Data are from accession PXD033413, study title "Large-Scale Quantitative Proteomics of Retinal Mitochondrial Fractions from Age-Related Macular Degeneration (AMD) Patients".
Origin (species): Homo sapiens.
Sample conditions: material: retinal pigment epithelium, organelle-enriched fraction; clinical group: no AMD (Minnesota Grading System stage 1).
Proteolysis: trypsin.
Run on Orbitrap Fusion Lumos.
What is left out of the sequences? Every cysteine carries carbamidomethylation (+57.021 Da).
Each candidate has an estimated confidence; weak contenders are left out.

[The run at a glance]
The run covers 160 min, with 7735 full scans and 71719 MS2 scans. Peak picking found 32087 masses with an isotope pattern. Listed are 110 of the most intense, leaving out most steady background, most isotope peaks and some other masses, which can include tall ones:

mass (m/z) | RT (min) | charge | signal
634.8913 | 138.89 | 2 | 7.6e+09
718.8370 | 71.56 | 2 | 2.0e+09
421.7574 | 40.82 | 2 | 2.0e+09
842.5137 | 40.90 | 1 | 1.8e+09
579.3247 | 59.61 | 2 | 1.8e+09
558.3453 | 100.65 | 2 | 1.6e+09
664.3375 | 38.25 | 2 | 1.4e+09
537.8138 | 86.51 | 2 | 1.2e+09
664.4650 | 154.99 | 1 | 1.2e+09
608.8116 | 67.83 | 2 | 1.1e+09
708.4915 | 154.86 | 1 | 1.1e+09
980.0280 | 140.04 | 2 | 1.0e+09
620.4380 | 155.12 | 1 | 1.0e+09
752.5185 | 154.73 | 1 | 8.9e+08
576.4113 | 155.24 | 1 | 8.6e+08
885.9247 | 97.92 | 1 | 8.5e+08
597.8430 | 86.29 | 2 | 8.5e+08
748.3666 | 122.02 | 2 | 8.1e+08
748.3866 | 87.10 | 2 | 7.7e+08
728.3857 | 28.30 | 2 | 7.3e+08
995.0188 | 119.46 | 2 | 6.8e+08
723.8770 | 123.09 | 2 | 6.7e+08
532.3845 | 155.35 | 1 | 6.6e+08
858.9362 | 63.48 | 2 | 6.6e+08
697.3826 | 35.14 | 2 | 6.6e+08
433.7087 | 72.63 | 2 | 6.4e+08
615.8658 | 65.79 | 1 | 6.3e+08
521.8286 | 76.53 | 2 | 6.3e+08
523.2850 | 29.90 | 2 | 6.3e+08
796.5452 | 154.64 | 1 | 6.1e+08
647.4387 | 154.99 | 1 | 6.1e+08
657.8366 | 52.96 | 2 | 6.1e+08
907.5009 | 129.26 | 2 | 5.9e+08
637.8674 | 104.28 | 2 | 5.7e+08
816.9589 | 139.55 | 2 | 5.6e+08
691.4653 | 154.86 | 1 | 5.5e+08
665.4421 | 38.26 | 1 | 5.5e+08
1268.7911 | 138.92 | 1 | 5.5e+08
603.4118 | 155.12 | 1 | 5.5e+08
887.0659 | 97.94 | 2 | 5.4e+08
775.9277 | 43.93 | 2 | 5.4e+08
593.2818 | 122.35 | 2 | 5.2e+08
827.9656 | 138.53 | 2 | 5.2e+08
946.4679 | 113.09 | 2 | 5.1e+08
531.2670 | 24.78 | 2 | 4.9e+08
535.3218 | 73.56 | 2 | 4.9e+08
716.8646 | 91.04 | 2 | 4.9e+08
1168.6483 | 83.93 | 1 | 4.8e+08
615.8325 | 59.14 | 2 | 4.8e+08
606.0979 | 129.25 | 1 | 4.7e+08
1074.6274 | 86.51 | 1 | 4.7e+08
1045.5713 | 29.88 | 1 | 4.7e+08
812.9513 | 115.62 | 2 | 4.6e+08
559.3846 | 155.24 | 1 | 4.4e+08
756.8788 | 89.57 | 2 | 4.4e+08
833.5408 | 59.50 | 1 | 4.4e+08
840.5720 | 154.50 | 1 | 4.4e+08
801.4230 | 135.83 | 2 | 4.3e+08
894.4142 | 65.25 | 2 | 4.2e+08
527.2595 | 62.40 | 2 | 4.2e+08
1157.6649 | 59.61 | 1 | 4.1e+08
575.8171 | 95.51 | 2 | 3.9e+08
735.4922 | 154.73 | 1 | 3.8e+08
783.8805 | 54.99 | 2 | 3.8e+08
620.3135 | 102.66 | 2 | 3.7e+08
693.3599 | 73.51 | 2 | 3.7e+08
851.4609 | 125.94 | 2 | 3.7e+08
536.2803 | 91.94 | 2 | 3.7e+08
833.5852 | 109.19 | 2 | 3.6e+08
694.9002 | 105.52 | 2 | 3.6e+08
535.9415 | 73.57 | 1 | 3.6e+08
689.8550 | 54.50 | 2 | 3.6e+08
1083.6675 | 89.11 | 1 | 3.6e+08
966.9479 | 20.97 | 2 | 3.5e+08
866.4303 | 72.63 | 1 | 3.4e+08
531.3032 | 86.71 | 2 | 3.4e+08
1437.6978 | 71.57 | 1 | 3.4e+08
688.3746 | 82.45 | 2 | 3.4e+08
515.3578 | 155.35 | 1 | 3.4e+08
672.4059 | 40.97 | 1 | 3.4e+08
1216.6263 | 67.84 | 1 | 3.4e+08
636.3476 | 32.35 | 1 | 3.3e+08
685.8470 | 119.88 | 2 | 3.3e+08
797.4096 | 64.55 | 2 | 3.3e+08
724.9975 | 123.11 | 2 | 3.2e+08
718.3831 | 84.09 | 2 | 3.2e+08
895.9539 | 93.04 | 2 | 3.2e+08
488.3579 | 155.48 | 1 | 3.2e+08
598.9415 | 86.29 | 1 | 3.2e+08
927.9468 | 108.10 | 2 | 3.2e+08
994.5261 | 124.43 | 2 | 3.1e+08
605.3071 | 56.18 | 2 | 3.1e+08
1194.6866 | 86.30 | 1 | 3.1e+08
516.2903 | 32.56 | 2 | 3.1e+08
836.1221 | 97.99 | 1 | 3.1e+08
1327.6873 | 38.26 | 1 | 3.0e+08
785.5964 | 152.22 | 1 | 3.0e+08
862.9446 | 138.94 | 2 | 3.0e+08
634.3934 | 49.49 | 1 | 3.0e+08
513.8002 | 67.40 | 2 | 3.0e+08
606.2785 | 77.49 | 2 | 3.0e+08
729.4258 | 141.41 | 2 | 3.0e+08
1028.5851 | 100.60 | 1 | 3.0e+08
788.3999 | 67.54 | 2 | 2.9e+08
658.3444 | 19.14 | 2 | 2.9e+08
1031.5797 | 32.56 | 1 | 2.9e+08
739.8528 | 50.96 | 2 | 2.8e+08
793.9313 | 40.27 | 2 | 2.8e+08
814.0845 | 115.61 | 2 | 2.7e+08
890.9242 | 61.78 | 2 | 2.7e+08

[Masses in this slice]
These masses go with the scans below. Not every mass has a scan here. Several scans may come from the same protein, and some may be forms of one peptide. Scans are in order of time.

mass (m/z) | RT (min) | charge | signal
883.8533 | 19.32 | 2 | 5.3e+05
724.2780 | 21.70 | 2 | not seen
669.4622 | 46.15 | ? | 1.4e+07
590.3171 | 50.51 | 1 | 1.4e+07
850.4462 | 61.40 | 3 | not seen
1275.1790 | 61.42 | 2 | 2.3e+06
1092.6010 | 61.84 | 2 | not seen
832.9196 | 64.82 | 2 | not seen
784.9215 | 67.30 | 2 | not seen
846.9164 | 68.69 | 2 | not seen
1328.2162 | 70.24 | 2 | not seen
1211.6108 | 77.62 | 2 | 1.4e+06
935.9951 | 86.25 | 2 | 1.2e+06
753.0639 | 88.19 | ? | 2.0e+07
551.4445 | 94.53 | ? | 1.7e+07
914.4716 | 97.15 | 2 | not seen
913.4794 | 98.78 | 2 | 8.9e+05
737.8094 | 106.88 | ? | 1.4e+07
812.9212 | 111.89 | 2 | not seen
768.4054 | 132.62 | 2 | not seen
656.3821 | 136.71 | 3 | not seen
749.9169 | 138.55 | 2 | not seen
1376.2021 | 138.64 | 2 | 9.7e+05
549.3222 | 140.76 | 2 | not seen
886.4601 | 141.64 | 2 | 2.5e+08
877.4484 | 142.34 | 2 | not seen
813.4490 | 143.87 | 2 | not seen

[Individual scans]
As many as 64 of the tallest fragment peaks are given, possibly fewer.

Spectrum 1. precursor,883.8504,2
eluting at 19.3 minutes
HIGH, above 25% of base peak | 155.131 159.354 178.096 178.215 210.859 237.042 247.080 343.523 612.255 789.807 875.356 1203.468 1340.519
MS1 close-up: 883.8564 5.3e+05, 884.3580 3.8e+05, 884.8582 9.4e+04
Leading candidate: STHTHSCSAADCYNR [good]
From: Shiftless antiviral inhibitor of ribosomal frameshifting protein (SHFL, Q9NUL5)
Explained peaks:
612.255,y4
789.807,y13²⁺
875.356,prec-NH3²⁺
1203.468,y10
1340.519,y11

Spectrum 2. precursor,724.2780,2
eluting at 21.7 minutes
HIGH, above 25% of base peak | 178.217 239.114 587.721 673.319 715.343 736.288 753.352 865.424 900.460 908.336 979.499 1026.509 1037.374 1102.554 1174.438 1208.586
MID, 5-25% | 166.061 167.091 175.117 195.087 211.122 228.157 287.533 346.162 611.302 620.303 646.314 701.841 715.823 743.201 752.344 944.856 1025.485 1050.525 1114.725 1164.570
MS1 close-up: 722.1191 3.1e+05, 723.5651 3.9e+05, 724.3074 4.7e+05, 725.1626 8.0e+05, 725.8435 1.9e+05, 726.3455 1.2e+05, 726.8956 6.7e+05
Leading candidate: LCHEGDCGPCSR [good]
From: Transcriptional repressor NF-X1 (NFX1, Q12986)
Explained peaks:
175.117,y1
587.721,y10²⁺
736.288,y6
908.336,y8
1037.374,y9
1174.438,y10

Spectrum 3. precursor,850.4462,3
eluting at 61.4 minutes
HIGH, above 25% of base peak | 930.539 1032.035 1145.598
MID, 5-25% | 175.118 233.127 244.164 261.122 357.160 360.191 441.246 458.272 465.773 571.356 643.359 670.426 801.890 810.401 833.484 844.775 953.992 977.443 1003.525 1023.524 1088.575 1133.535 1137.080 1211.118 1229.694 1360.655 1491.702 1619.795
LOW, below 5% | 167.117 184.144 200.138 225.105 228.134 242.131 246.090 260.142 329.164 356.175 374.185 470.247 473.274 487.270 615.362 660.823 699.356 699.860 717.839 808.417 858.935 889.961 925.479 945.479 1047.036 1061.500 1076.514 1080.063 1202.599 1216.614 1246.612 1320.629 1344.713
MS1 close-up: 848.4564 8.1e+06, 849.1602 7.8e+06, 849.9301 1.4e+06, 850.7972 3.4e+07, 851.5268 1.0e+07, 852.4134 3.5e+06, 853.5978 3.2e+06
Leading candidate: KMNLGVGAYRDDNGKPYVLPSVR [firm]
From: Aspartate aminotransferase, mitochondrial (GOT2, P00505)
Explained peaks:
175.118,y1
200.138,int NL-CO
228.134,int NL
233.127,int PY-CO
242.131,b2-H2O
246.090,int MN
260.142,b2
261.122,int PY
356.175,b3-H2O
357.160,b3-NH3
360.191,int PYV
374.185,b3
441.246,y4-NH3
458.272,y4
465.773,y8²⁺
470.247,b4-NH3
473.274,int PYVL
487.270,b4
571.356,y5
615.362,a6
643.359,b6
660.823,b12²⁺
670.426,y6
717.839,b13²⁺
801.890,b15-NH3²⁺
810.401,b15²⁺
833.484,y7
844.775,prec-NH3³⁺
858.935,b16²⁺
889.961,y15²⁺
925.479,y16²⁺
930.539,y8
945.479,y17-NH3²⁺
953.992,y17²⁺
1003.525,y18²⁺
1023.524,y19-NH3²⁺
1032.035,y19²⁺
1080.063,y20-NH3²⁺
1088.575,y20²⁺
1137.080,y21-NH3²⁺
1145.598,y21²⁺
1202.599,y22-NH3²⁺
1211.118,y22²⁺
1229.694,y11
1320.629,b12
1344.713,y12
1491.702,b14
1619.795,b15

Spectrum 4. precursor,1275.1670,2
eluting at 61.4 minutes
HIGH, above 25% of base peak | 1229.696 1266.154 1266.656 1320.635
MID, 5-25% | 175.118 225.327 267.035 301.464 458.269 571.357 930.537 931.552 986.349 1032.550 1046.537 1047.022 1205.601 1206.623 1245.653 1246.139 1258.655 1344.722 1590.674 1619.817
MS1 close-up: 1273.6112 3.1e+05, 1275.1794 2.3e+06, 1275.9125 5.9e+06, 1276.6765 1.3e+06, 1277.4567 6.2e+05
Same neutral mass as scan 3, in a different charge state and at about the same time. The peaks in common include scan 3's b12, y1, y4, y5, y8, y11 and y12.
Leading candidate: KMNLGVGAYRDDNGKPYVLPSVR [good]
From: Aspartate aminotransferase, mitochondrial (GOT2, P00505)
Explained peaks:
175.118,y1
458.269,y4
571.357,y5
930.537,y8
1046.537,b19²⁺
1205.601,b11
1229.696,y11
1266.154,prec-H2O²⁺
1266.656,prec-NH3²⁺
1320.635,b12
1344.722,y12

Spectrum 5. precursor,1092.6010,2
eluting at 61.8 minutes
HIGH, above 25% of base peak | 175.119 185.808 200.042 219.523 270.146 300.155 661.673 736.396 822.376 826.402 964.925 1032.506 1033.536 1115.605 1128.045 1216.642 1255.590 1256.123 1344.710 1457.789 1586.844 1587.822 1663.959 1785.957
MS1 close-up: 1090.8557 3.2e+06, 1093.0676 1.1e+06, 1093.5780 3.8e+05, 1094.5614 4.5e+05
Leading candidate: GELVAKEIQTTTGNQQVLVR [good]
From: Retinol dehydrogenase 11 (RDH11, Q8TC12)
Explained peaks:
175.119,y1
300.155,b3
1115.605,y10
1216.642,y11
1344.710,y12
1457.789,y13
1586.844,y14
1785.957,y16

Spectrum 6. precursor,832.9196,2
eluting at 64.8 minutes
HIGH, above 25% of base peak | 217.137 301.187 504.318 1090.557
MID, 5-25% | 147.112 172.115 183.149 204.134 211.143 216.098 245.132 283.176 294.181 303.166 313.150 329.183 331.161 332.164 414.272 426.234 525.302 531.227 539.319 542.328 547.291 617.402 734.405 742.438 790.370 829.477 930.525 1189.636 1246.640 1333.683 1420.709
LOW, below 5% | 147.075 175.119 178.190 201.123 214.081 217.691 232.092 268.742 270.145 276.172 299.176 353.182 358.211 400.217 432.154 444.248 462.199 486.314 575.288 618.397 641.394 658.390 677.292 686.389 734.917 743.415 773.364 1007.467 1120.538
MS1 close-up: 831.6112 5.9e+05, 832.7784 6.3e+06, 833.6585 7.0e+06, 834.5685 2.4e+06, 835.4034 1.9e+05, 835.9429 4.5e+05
Leading candidate: MLSSGVCTSTVQLPGK [firm]
From: Retinol dehydrogenase 11 (RDH11, Q8TC12)
Explained peaks:
147.112,y1
183.149,int LP-CO
201.123,int LS
204.134,y2
211.143,int LP
214.081,int SSG-H2O
217.137,a2
232.092,int SSG
245.132,b2
283.176,y3-H2O
301.187,y3
329.183,int TVQ
331.161,int SSGV
332.164,b3
414.272,y4
525.302,y5-NH3
542.328,y5
547.291,a6
575.288,b6
641.394,y6
742.438,y7
829.477,y8
930.525,y9
1090.557,y10
1189.636,y11
1246.640,y12
1333.683,y13
1420.709,y14

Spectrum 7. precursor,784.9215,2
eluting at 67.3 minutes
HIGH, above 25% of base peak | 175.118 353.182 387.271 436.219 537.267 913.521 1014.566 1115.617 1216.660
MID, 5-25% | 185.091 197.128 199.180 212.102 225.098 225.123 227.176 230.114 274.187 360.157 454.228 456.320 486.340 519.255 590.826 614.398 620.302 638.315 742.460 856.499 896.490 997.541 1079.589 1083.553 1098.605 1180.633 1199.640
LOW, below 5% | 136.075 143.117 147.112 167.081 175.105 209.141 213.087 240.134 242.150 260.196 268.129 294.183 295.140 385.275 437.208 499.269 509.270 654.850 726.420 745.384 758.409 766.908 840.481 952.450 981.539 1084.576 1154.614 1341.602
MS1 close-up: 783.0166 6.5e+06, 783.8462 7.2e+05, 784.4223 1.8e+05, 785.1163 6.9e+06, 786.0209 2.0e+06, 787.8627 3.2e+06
Compared with scan 5, this peptide measures about 615.36 Da lighter. Shared peaks include that scan's y1, y10 and y11.
Leading candidate: [Glu->pyro-Glu]-EIQTTTGNQQVLVR [fair]
From: Retinol dehydrogenase 11 (RDH11, Q8TC12), if the peptide is right
Explained peaks:
175.118,y1
197.128,a2
212.102,int QT-H2O
225.123,b2
230.114,int QT
242.150,int IQ
274.187,y2
353.182,b3
387.271,y3
436.219,b4-H2O
454.228,b4
486.340,y4
499.269,y9-NH3²⁺
537.267,b5-H2O
614.398,y5
638.315,b6-H2O
742.460,y6
856.499,y7
896.490,y8-NH3
913.521,y8
997.541,y9-NH3
1014.566,y9
1115.617,y10
1199.640,y11-NH3
1216.660,y11

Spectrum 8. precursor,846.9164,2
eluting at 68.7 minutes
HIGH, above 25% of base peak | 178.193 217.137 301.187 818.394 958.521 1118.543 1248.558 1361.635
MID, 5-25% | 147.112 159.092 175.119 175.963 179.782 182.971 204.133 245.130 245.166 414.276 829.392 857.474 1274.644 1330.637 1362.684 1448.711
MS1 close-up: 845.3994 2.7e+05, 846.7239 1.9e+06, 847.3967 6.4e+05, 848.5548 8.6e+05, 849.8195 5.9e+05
Compared with scan 6, this peptide measures about 27.99 Da heavier. Recurring here: that scan's b2, y1, y2, y3 and y4. Shifted by that mass: that scan's y8 to 857.474, y9 to 958.521, y10 to 1118.543, y12 to 1274.644, y14 to 1448.711.
Leading candidate: MLSSGVCTS[Formyl]TVQLPGK [fair] or MLSSGVCTST[Formyl]VQLPGK [speculative]
Same sequence; the site is what is uncertain.
From: Retinol dehydrogenase 11 (RDH11, Q8TC12)
Explained peaks for the leading candidate:
147.112,y1
204.133,y2
217.137,a2
245.130,b2
301.187,y3
414.276,y4
857.474,y8
958.521,y9
1118.543,y10
1274.644,y12
1448.711,y14

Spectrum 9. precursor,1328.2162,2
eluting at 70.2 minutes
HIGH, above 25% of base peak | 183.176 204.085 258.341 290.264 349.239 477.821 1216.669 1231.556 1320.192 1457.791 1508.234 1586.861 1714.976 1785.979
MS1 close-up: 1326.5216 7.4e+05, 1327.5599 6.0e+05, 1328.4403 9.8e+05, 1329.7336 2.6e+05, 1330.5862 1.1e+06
Compared with scan 5, the neutral mass is about 471.23 Da heavier. The peaks in common include that scan's y11, y13, y14 and y16.
Leading candidate: DVEKGELVAKEIQTTTGNQQVLVR [tentative]
From: Retinol dehydrogenase 11 (RDH11, Q8TC12), if the peptide is right
Explained peaks:
1216.669,y11
1457.791,y13
1586.861,y14
1714.976,y15
1785.979,y16

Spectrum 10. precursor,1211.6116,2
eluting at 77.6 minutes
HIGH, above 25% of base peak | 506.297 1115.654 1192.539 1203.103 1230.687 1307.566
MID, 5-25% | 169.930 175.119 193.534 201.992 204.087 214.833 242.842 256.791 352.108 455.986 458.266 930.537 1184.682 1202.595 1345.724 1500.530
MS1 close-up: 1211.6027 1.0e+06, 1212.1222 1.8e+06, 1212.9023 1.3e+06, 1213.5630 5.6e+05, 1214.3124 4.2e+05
Leading candidate: MNLGVGAYRDDN[Deamidated]GKPYVLPSVR [good]
From: Aspartate aminotransferase, mitochondrial (GOT2, P00505)
Explained peaks:
175.119,y1
930.537,y8
1115.654,y10
1192.539,b11
1202.595,prec-H2O²⁺
1203.103,prec-NH3²⁺
1230.687,y11
1307.566,b12

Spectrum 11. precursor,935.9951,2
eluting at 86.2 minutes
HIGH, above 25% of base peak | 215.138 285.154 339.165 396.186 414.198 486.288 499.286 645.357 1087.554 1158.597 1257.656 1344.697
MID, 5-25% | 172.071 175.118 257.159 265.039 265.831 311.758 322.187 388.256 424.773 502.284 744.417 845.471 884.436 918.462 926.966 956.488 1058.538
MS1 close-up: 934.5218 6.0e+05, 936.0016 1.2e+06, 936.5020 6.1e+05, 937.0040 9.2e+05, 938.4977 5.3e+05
Leading candidate: EINGISVANQTVEQLQK [firm]
From: Peripheral plasma membrane protein CASK (CASK, O14936)
Explained peaks:
172.071,int NG
215.138,a2
257.159,y2-H2O
285.154,int ING
339.165,b3-H2O
388.256,y3
396.186,b4-H2O
414.198,b4
499.286,y4-NH3
645.357,y5
744.417,y6
845.471,y7
926.966,prec-H2O²⁺
956.488,y8-NH3
1087.554,y9
1158.597,y10
1257.656,y11
1344.697,y12

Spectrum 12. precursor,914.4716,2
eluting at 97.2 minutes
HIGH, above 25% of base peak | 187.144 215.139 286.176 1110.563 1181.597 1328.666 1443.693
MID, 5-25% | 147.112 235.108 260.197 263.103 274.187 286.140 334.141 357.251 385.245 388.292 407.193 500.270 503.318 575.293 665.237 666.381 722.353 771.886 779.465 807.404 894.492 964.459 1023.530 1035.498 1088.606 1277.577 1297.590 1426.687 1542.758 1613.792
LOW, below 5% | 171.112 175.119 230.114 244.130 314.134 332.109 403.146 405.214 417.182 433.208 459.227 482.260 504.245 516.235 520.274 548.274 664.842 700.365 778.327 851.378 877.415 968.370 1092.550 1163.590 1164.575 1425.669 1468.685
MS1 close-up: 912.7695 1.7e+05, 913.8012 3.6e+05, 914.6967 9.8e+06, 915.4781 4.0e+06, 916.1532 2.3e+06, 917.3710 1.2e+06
Leading candidate: TIAVDFASEDIYDKIK [firm]
From: Very-long-chain 3-oxoacyl-CoA reductase (HSD17B12, Q53GQ0)
Explained peaks:
147.112,y1
171.112,int AV
187.144,a2
215.139,b2
235.108,int DF-CO
244.130,int DK
260.197,y2
263.103,int DF
286.140,int AVD
286.176,b3
332.109,int SED
334.141,int DFA
357.251,a4
385.245,b4
388.292,y3
403.146,int ASED
407.193,int YDK
433.208,int AVDF
482.260,b5-H2O
500.270,b5
503.318,y4
520.274,int IYDK
664.842,y11²⁺
666.381,y5
700.365,b7-H2O
722.353,y12²⁺
771.886,y13²⁺
779.465,y6
807.404,y14²⁺
894.492,y7
1023.530,y8
1092.550,y9-H2O
1110.563,y9
1163.590,y10-H2O
1164.575,y10-NH3
1181.597,y10
1328.666,y11
1426.687,y12-NH3
1443.693,y12
1542.758,y13
1613.792,y14

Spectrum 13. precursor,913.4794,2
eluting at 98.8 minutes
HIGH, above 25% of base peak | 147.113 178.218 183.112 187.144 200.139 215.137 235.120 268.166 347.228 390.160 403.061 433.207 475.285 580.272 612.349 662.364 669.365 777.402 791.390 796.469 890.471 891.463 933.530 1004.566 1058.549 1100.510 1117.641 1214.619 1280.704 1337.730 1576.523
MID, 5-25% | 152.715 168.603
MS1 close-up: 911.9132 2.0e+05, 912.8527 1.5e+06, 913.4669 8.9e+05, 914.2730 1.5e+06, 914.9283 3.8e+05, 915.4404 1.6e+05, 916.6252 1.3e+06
Leading candidate: TSSNVGYLAHAIHQVTK [firm]
From: Aspartate aminotransferase, mitochondrial (GOT2, P00505)
Explained peaks:
147.113,y1
347.228,y3
390.160,b4
475.285,y4
612.349,y5
669.365,y12²⁺
796.469,y7
933.530,y8
1004.566,y9
1117.641,y10
1214.619,b12
1280.704,y11
1337.730,y12

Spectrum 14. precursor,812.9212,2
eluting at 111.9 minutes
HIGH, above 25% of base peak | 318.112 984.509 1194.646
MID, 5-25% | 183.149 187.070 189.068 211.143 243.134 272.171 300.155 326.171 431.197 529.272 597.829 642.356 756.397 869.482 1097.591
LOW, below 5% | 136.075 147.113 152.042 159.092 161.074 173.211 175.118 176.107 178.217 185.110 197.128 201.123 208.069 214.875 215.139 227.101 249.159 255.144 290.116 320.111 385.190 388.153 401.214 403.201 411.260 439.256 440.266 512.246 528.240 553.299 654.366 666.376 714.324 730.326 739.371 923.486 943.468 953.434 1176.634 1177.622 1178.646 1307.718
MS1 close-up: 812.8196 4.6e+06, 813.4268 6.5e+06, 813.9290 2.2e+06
Leading candidate: MGELPLDINIQEPR [firm]
From: Sideroflexin-3 (SFXN3, Q9BWM7)
Explained peaks:
161.074,a2
175.118,y1
183.149,int LP-CO
187.070,int GE
189.068,b2
211.143,int LP
215.139,int EL-CO
227.101,int EP
243.134,int EL
255.144,y2-NH3
272.171,y2
290.116,a3
300.155,int GEL
318.112,b3
326.171,int PLD
401.214,y3
403.201,a4
431.197,b4
439.256,int LPLD
512.246,y4-NH3
529.272,y4
553.299,int PLDIN
597.829,y10²⁺
642.356,y5
654.366,y11²⁺
666.376,int PLDINI
739.371,y6-NH3
756.397,y6
869.482,y7
984.509,y8
1097.591,y9
1176.634,y10-H2O
1177.622,y10-NH3
1194.646,y10
1307.718,y11

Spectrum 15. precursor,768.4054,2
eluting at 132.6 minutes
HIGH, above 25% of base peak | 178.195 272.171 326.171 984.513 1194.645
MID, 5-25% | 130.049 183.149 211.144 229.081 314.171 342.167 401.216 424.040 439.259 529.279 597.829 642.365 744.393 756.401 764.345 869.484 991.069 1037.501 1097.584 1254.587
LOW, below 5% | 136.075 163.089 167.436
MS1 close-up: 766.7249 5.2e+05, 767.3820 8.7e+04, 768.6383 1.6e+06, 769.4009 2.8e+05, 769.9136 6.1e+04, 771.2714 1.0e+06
Relative to scan 14, the neutral mass is about 89.03 Da lighter. Recurring here: that scan's y4, y5, y6, y7, y8, y9, y10 and y10²⁺. Moved by the same mass: that scan's b3 to 229.081 (b2 here), b4 to 342.167 (b3 here).
Leading candidate: [Acetyl]-GELPLDINIQEPR [firm]
From: Sideroflexin-3 (SFXN3, Q9BWM7)
Explained peaks:
183.149,int LP-CO
211.144,int LP
229.081,b2
272.171,y2
314.171,a3
326.171,int PLD
342.167,b3
401.216,y3
439.259,int LPLD
529.279,y4
597.829,y10²⁺
642.365,y5
756.401,y6
869.484,y7
984.513,y8
1097.584,y9
1194.645,y10

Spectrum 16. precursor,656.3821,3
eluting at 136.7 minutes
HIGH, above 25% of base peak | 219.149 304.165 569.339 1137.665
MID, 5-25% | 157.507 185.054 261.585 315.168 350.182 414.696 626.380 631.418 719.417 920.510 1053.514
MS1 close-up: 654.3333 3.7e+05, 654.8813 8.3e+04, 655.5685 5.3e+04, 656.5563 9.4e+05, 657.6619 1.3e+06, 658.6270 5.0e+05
Leading candidate: GVFVQSVLPYFVATKLAK [tentative]
From: Very-long-chain 3-oxoacyl-CoA reductase (HSD17B12, Q53GQ0), if the peptide is right
Explained peaks:
304.165,b3
315.168,int VQS
569.339,y10²⁺
631.418,y6
1137.665,y10

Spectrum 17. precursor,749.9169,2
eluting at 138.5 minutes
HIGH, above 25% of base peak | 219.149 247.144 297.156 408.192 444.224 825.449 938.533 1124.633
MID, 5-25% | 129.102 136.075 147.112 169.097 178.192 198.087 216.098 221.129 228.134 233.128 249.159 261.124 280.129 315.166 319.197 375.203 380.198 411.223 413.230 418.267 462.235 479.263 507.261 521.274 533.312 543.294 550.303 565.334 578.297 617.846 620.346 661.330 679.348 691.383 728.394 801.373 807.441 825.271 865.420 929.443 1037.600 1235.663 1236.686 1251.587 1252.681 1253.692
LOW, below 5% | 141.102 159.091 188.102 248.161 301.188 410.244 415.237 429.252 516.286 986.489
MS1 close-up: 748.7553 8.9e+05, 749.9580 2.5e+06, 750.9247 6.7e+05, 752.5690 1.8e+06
Leading candidate: FVQSVLPYFVATK [firm]
From: Very-long-chain 3-oxoacyl-CoA reductase (HSD17B12, Q53GQ0)
Explained peaks:
129.102,y1-H2O
136.075,imm. Y
147.112,y1
188.102,int QS-CO
198.087,int QS-H2O
216.098,int QS
219.149,a2
228.134,int VQ
233.128,int PY-CO
247.144,b2
248.161,y2
261.124,int PY
297.156,int VQS-H2O
301.188,y3-H2O
315.166,int VQS
319.197,y3
375.203,b3
408.192,int PYF
413.230,y7²⁺
418.267,y4
444.224,b4-H2O
462.235,b4
507.261,int PYFV
521.274,int LPYF
543.294,b5-H2O
565.334,y5
578.297,int PYFVA
617.846,y11-H2O²⁺
679.348,int PYFVAT
728.394,y6
807.441,y7-H2O
825.449,y7
938.533,y8
1037.600,y9
1124.633,y10
1235.663,y11-NH3
1252.681,y11
1253.692,y11 13C

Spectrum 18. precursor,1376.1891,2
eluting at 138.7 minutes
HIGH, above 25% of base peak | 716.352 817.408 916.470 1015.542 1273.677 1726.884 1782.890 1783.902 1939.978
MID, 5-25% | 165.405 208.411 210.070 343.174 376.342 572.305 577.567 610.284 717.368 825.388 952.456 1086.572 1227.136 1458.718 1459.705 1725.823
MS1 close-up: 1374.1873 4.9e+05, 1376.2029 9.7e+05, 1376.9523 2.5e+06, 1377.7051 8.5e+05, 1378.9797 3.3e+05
Leading candidate: VWGVGNEAGVGPGLGEWAVVTGSTD[Dehydrated]GIGK [speculative] or VWGVGNEAGVGPGLGEWAVVTGST[Dehydrated]DGIGK [speculative]
Same sequence; the site is what is uncertain.
From: Very-long-chain 3-oxoacyl-CoA reductase (HSD17B12, Q53GQ0), if the peptide is right
Explained peaks for the leading candidate:
343.174,b3
572.305,y6
716.352,y8
817.408,y9
916.470,y10
952.456,b10-NH3
1015.542,y11
1086.572,y12
1458.718,y15
1782.890,y19

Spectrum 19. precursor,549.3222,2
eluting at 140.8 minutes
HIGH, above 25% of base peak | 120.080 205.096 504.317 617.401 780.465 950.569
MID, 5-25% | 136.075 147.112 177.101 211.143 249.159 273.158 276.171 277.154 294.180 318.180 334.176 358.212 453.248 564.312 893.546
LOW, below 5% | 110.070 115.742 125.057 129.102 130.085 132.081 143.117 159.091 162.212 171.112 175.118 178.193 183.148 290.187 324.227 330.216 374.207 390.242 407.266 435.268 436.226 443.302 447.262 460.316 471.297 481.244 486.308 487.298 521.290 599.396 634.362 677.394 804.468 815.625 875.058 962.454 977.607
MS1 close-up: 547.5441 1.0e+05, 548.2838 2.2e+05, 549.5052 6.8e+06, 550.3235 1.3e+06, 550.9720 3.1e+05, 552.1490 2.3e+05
Leading candidate: FGLYLPLFK [firm]
From: Electrogenic aspartate/glutamate antiporter SLC25A13, mitochondrial (SLC25A13, Q9UJS0)
Explained peaks:
120.080,imm. F
129.102,y1-H2O
130.085,y1-NH3
136.075,imm. Y
143.117,int GL-CO
147.112,y1
171.112,int GL
177.101,a2
183.148,int LP-CO
205.096,b2
211.143,int LP
276.171,y2-H2O
277.154,y2-NH3
290.187,a3
294.180,y2
318.180,b3
324.227,int LPL
334.176,int GLY
358.212,int PLF
374.207,int YLP
390.242,y3-NH3
407.266,y3
447.262,int GLYL
453.248,a4
471.297,int LPLF
481.244,b4
486.308,y4-H2O
504.317,y4
617.401,y5
780.465,y6
804.468,b7
893.546,y7
950.569,y8

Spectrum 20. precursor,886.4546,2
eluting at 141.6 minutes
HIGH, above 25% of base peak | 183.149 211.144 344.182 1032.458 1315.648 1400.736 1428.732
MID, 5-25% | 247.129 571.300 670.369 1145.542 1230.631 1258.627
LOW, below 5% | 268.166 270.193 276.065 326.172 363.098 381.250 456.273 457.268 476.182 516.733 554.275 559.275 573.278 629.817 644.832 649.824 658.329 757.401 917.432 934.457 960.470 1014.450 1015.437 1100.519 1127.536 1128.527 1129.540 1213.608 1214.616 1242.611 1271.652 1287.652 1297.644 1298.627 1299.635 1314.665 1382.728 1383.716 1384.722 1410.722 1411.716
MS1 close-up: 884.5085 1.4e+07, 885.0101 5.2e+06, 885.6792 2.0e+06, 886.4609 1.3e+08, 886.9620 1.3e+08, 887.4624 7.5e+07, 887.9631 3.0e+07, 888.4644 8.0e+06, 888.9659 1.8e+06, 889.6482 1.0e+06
Leading candidate: RLWDVSCDLLGLPID [firm]
From: Retinol dehydrogenase 11 (RDH11, Q8TC12)
Explained peaks:
183.149,int LP-CO
211.144,int LP
247.129,y2
268.166,int GLP
270.193,b2
276.065,int CD
326.172,y3-H2O
344.182,y3
363.098,int SCD
381.250,int LGLP
456.273,b3
457.268,y4
476.182,int SCDL
516.733,b8²⁺
554.275,b4-NH3
571.300,b4
573.278,b9²⁺
629.817,b10²⁺
658.329,b11²⁺
670.369,b5
757.401,b6
917.432,b7
1014.450,b8-H2O
1015.437,b8-NH3
1032.458,b8
1127.536,b9-H2O
1128.527,b9-NH3
1145.542,b9
1230.631,a10
1258.627,b10
1287.652,a11
1297.644,b11-H2O
1298.627,b11-NH3
1299.635,b11-NH3 13C
1315.648,b11
1400.736,a12
1410.722,b12-H2O
1411.716,b12-NH3
1428.732,b12

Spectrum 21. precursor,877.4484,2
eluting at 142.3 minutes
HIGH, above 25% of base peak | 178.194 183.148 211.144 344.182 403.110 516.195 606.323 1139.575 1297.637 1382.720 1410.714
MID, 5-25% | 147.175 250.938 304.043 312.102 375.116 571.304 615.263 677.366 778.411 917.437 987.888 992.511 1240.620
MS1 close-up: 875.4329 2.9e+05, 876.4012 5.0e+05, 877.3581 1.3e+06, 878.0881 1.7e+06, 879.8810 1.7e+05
Leading candidate: RLWDVSCD[Dehydrated]LLGLPID [speculative]
From: Retinol dehydrogenase 11 (RDH11, Q8TC12), if the peptide is right
Explained peaks:
344.182,y3
571.304,b4
917.437,b7
1240.620,b10
1297.637,b11
1382.720,a12
1410.714,b12

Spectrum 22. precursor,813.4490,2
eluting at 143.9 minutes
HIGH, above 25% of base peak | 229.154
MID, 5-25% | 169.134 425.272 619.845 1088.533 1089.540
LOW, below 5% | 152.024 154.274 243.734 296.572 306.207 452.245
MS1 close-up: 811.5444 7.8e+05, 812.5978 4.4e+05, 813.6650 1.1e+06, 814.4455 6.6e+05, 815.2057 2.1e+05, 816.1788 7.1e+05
Leading candidate: GAILNISSGSGMLPVPL [tentative]
From: Very-long-chain 3-oxoacyl-CoA reductase (HSD17B12, Q53GQ0), if the peptide is right
Explained peaks:
229.154,y2
425.272,y4
452.245,b5-NH3
1088.533,b12
1089.540,b12 13C

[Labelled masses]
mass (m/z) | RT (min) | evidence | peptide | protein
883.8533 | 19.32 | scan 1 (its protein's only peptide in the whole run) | STHTHSCSAADCYNR | SHFL (rests on one peptide)
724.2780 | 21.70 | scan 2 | LCHEGDCGPCSR | NFX1
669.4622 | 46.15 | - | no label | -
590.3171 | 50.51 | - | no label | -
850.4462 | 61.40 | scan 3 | KMNLGVGAYRDDNGKPYVLPSVR | GOT2
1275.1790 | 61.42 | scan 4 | KMNLGVGAYRDDNGKPYVLPSVR | GOT2
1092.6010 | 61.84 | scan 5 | GELVAKEIQTTTGNQQVLVR | RDH11
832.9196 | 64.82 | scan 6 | MLSSGVCTSTVQLPGK | RDH11
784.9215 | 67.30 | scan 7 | [Glu->pyro-Glu]-EIQTTTGNQQVLVR (uncertain) | RDH11, if the peptide is right
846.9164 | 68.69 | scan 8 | MLSSGVCTS[Formyl]TVQLPGK (site uncertain) | RDH11
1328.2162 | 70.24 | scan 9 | DVEKGELVAKEIQTTTGNQQVLVR (uncertain) | RDH11, if the peptide is right
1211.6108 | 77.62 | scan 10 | MNLGVGAYRDDN[Deamidated]GKPYVLPSVR | GOT2
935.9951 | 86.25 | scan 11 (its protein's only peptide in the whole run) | EINGISVANQTVEQLQK | CASK (rests on one peptide)
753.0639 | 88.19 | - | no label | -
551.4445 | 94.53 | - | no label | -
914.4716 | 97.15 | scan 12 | TIAVDFASEDIYDKIK | HSD17B12
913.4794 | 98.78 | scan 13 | TSSNVGYLAHAIHQVTK | GOT2
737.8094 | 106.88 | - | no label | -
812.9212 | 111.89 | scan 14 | MGELPLDINIQEPR | SFXN3
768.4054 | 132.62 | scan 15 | [Acetyl]-GELPLDINIQEPR | SFXN3
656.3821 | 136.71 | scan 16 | GVFVQSVLPYFVATKLAK (uncertain) | HSD17B12, if the peptide is right
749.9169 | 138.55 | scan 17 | FVQSVLPYFVATK | HSD17B12
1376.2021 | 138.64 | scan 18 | VWGVGNEAGVGPGLGEWAVVTGSTD[Dehydrated]GIGK (only a guess) | HSD17B12, if the peptide is right
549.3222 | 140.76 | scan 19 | FGLYLPLFK | SLC25A13
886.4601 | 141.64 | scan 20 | RLWDVSCDLLGLPID | RDH11
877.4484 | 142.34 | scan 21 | RLWDVSCD[Dehydrated]LLGLPID (only a guess) | RDH11, if the peptide is right
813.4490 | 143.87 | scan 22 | GAILNISSGSGMLPVPL (uncertain) | HSD17B12, if the peptide is right

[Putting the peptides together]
- Scans 3, 4, 10 and 13: 3 peptides of Aspartate aminotransferase, mitochondrial (GOT2, P00505). These scans cover residues 59-81 and 414-430 of its 430 residues.
- Scans 5, 6, 8 and 20: 3 peptides of Retinol dehydrogenase 11 (RDH11, Q8TC12). These scans cover residues 27-42, 78-97 and 304-318 of its 318 residues. Scans 7, 9 and 21 may belong here too.
- Scans 12 and 17: 2 peptides of Very-long-chain 3-oxoacyl-CoA reductase (HSD17B12, Q53GQ0). These scans cover residues 104-119 and 226-238 of its 312 residues. Scans 16, 18 and 22 may belong here too.
- Scans 14 and 15: 2 peptides of Sideroflexin-3 (SFXN3, Q9BWM7). These scans cover residues 1-14 of its 321 residues.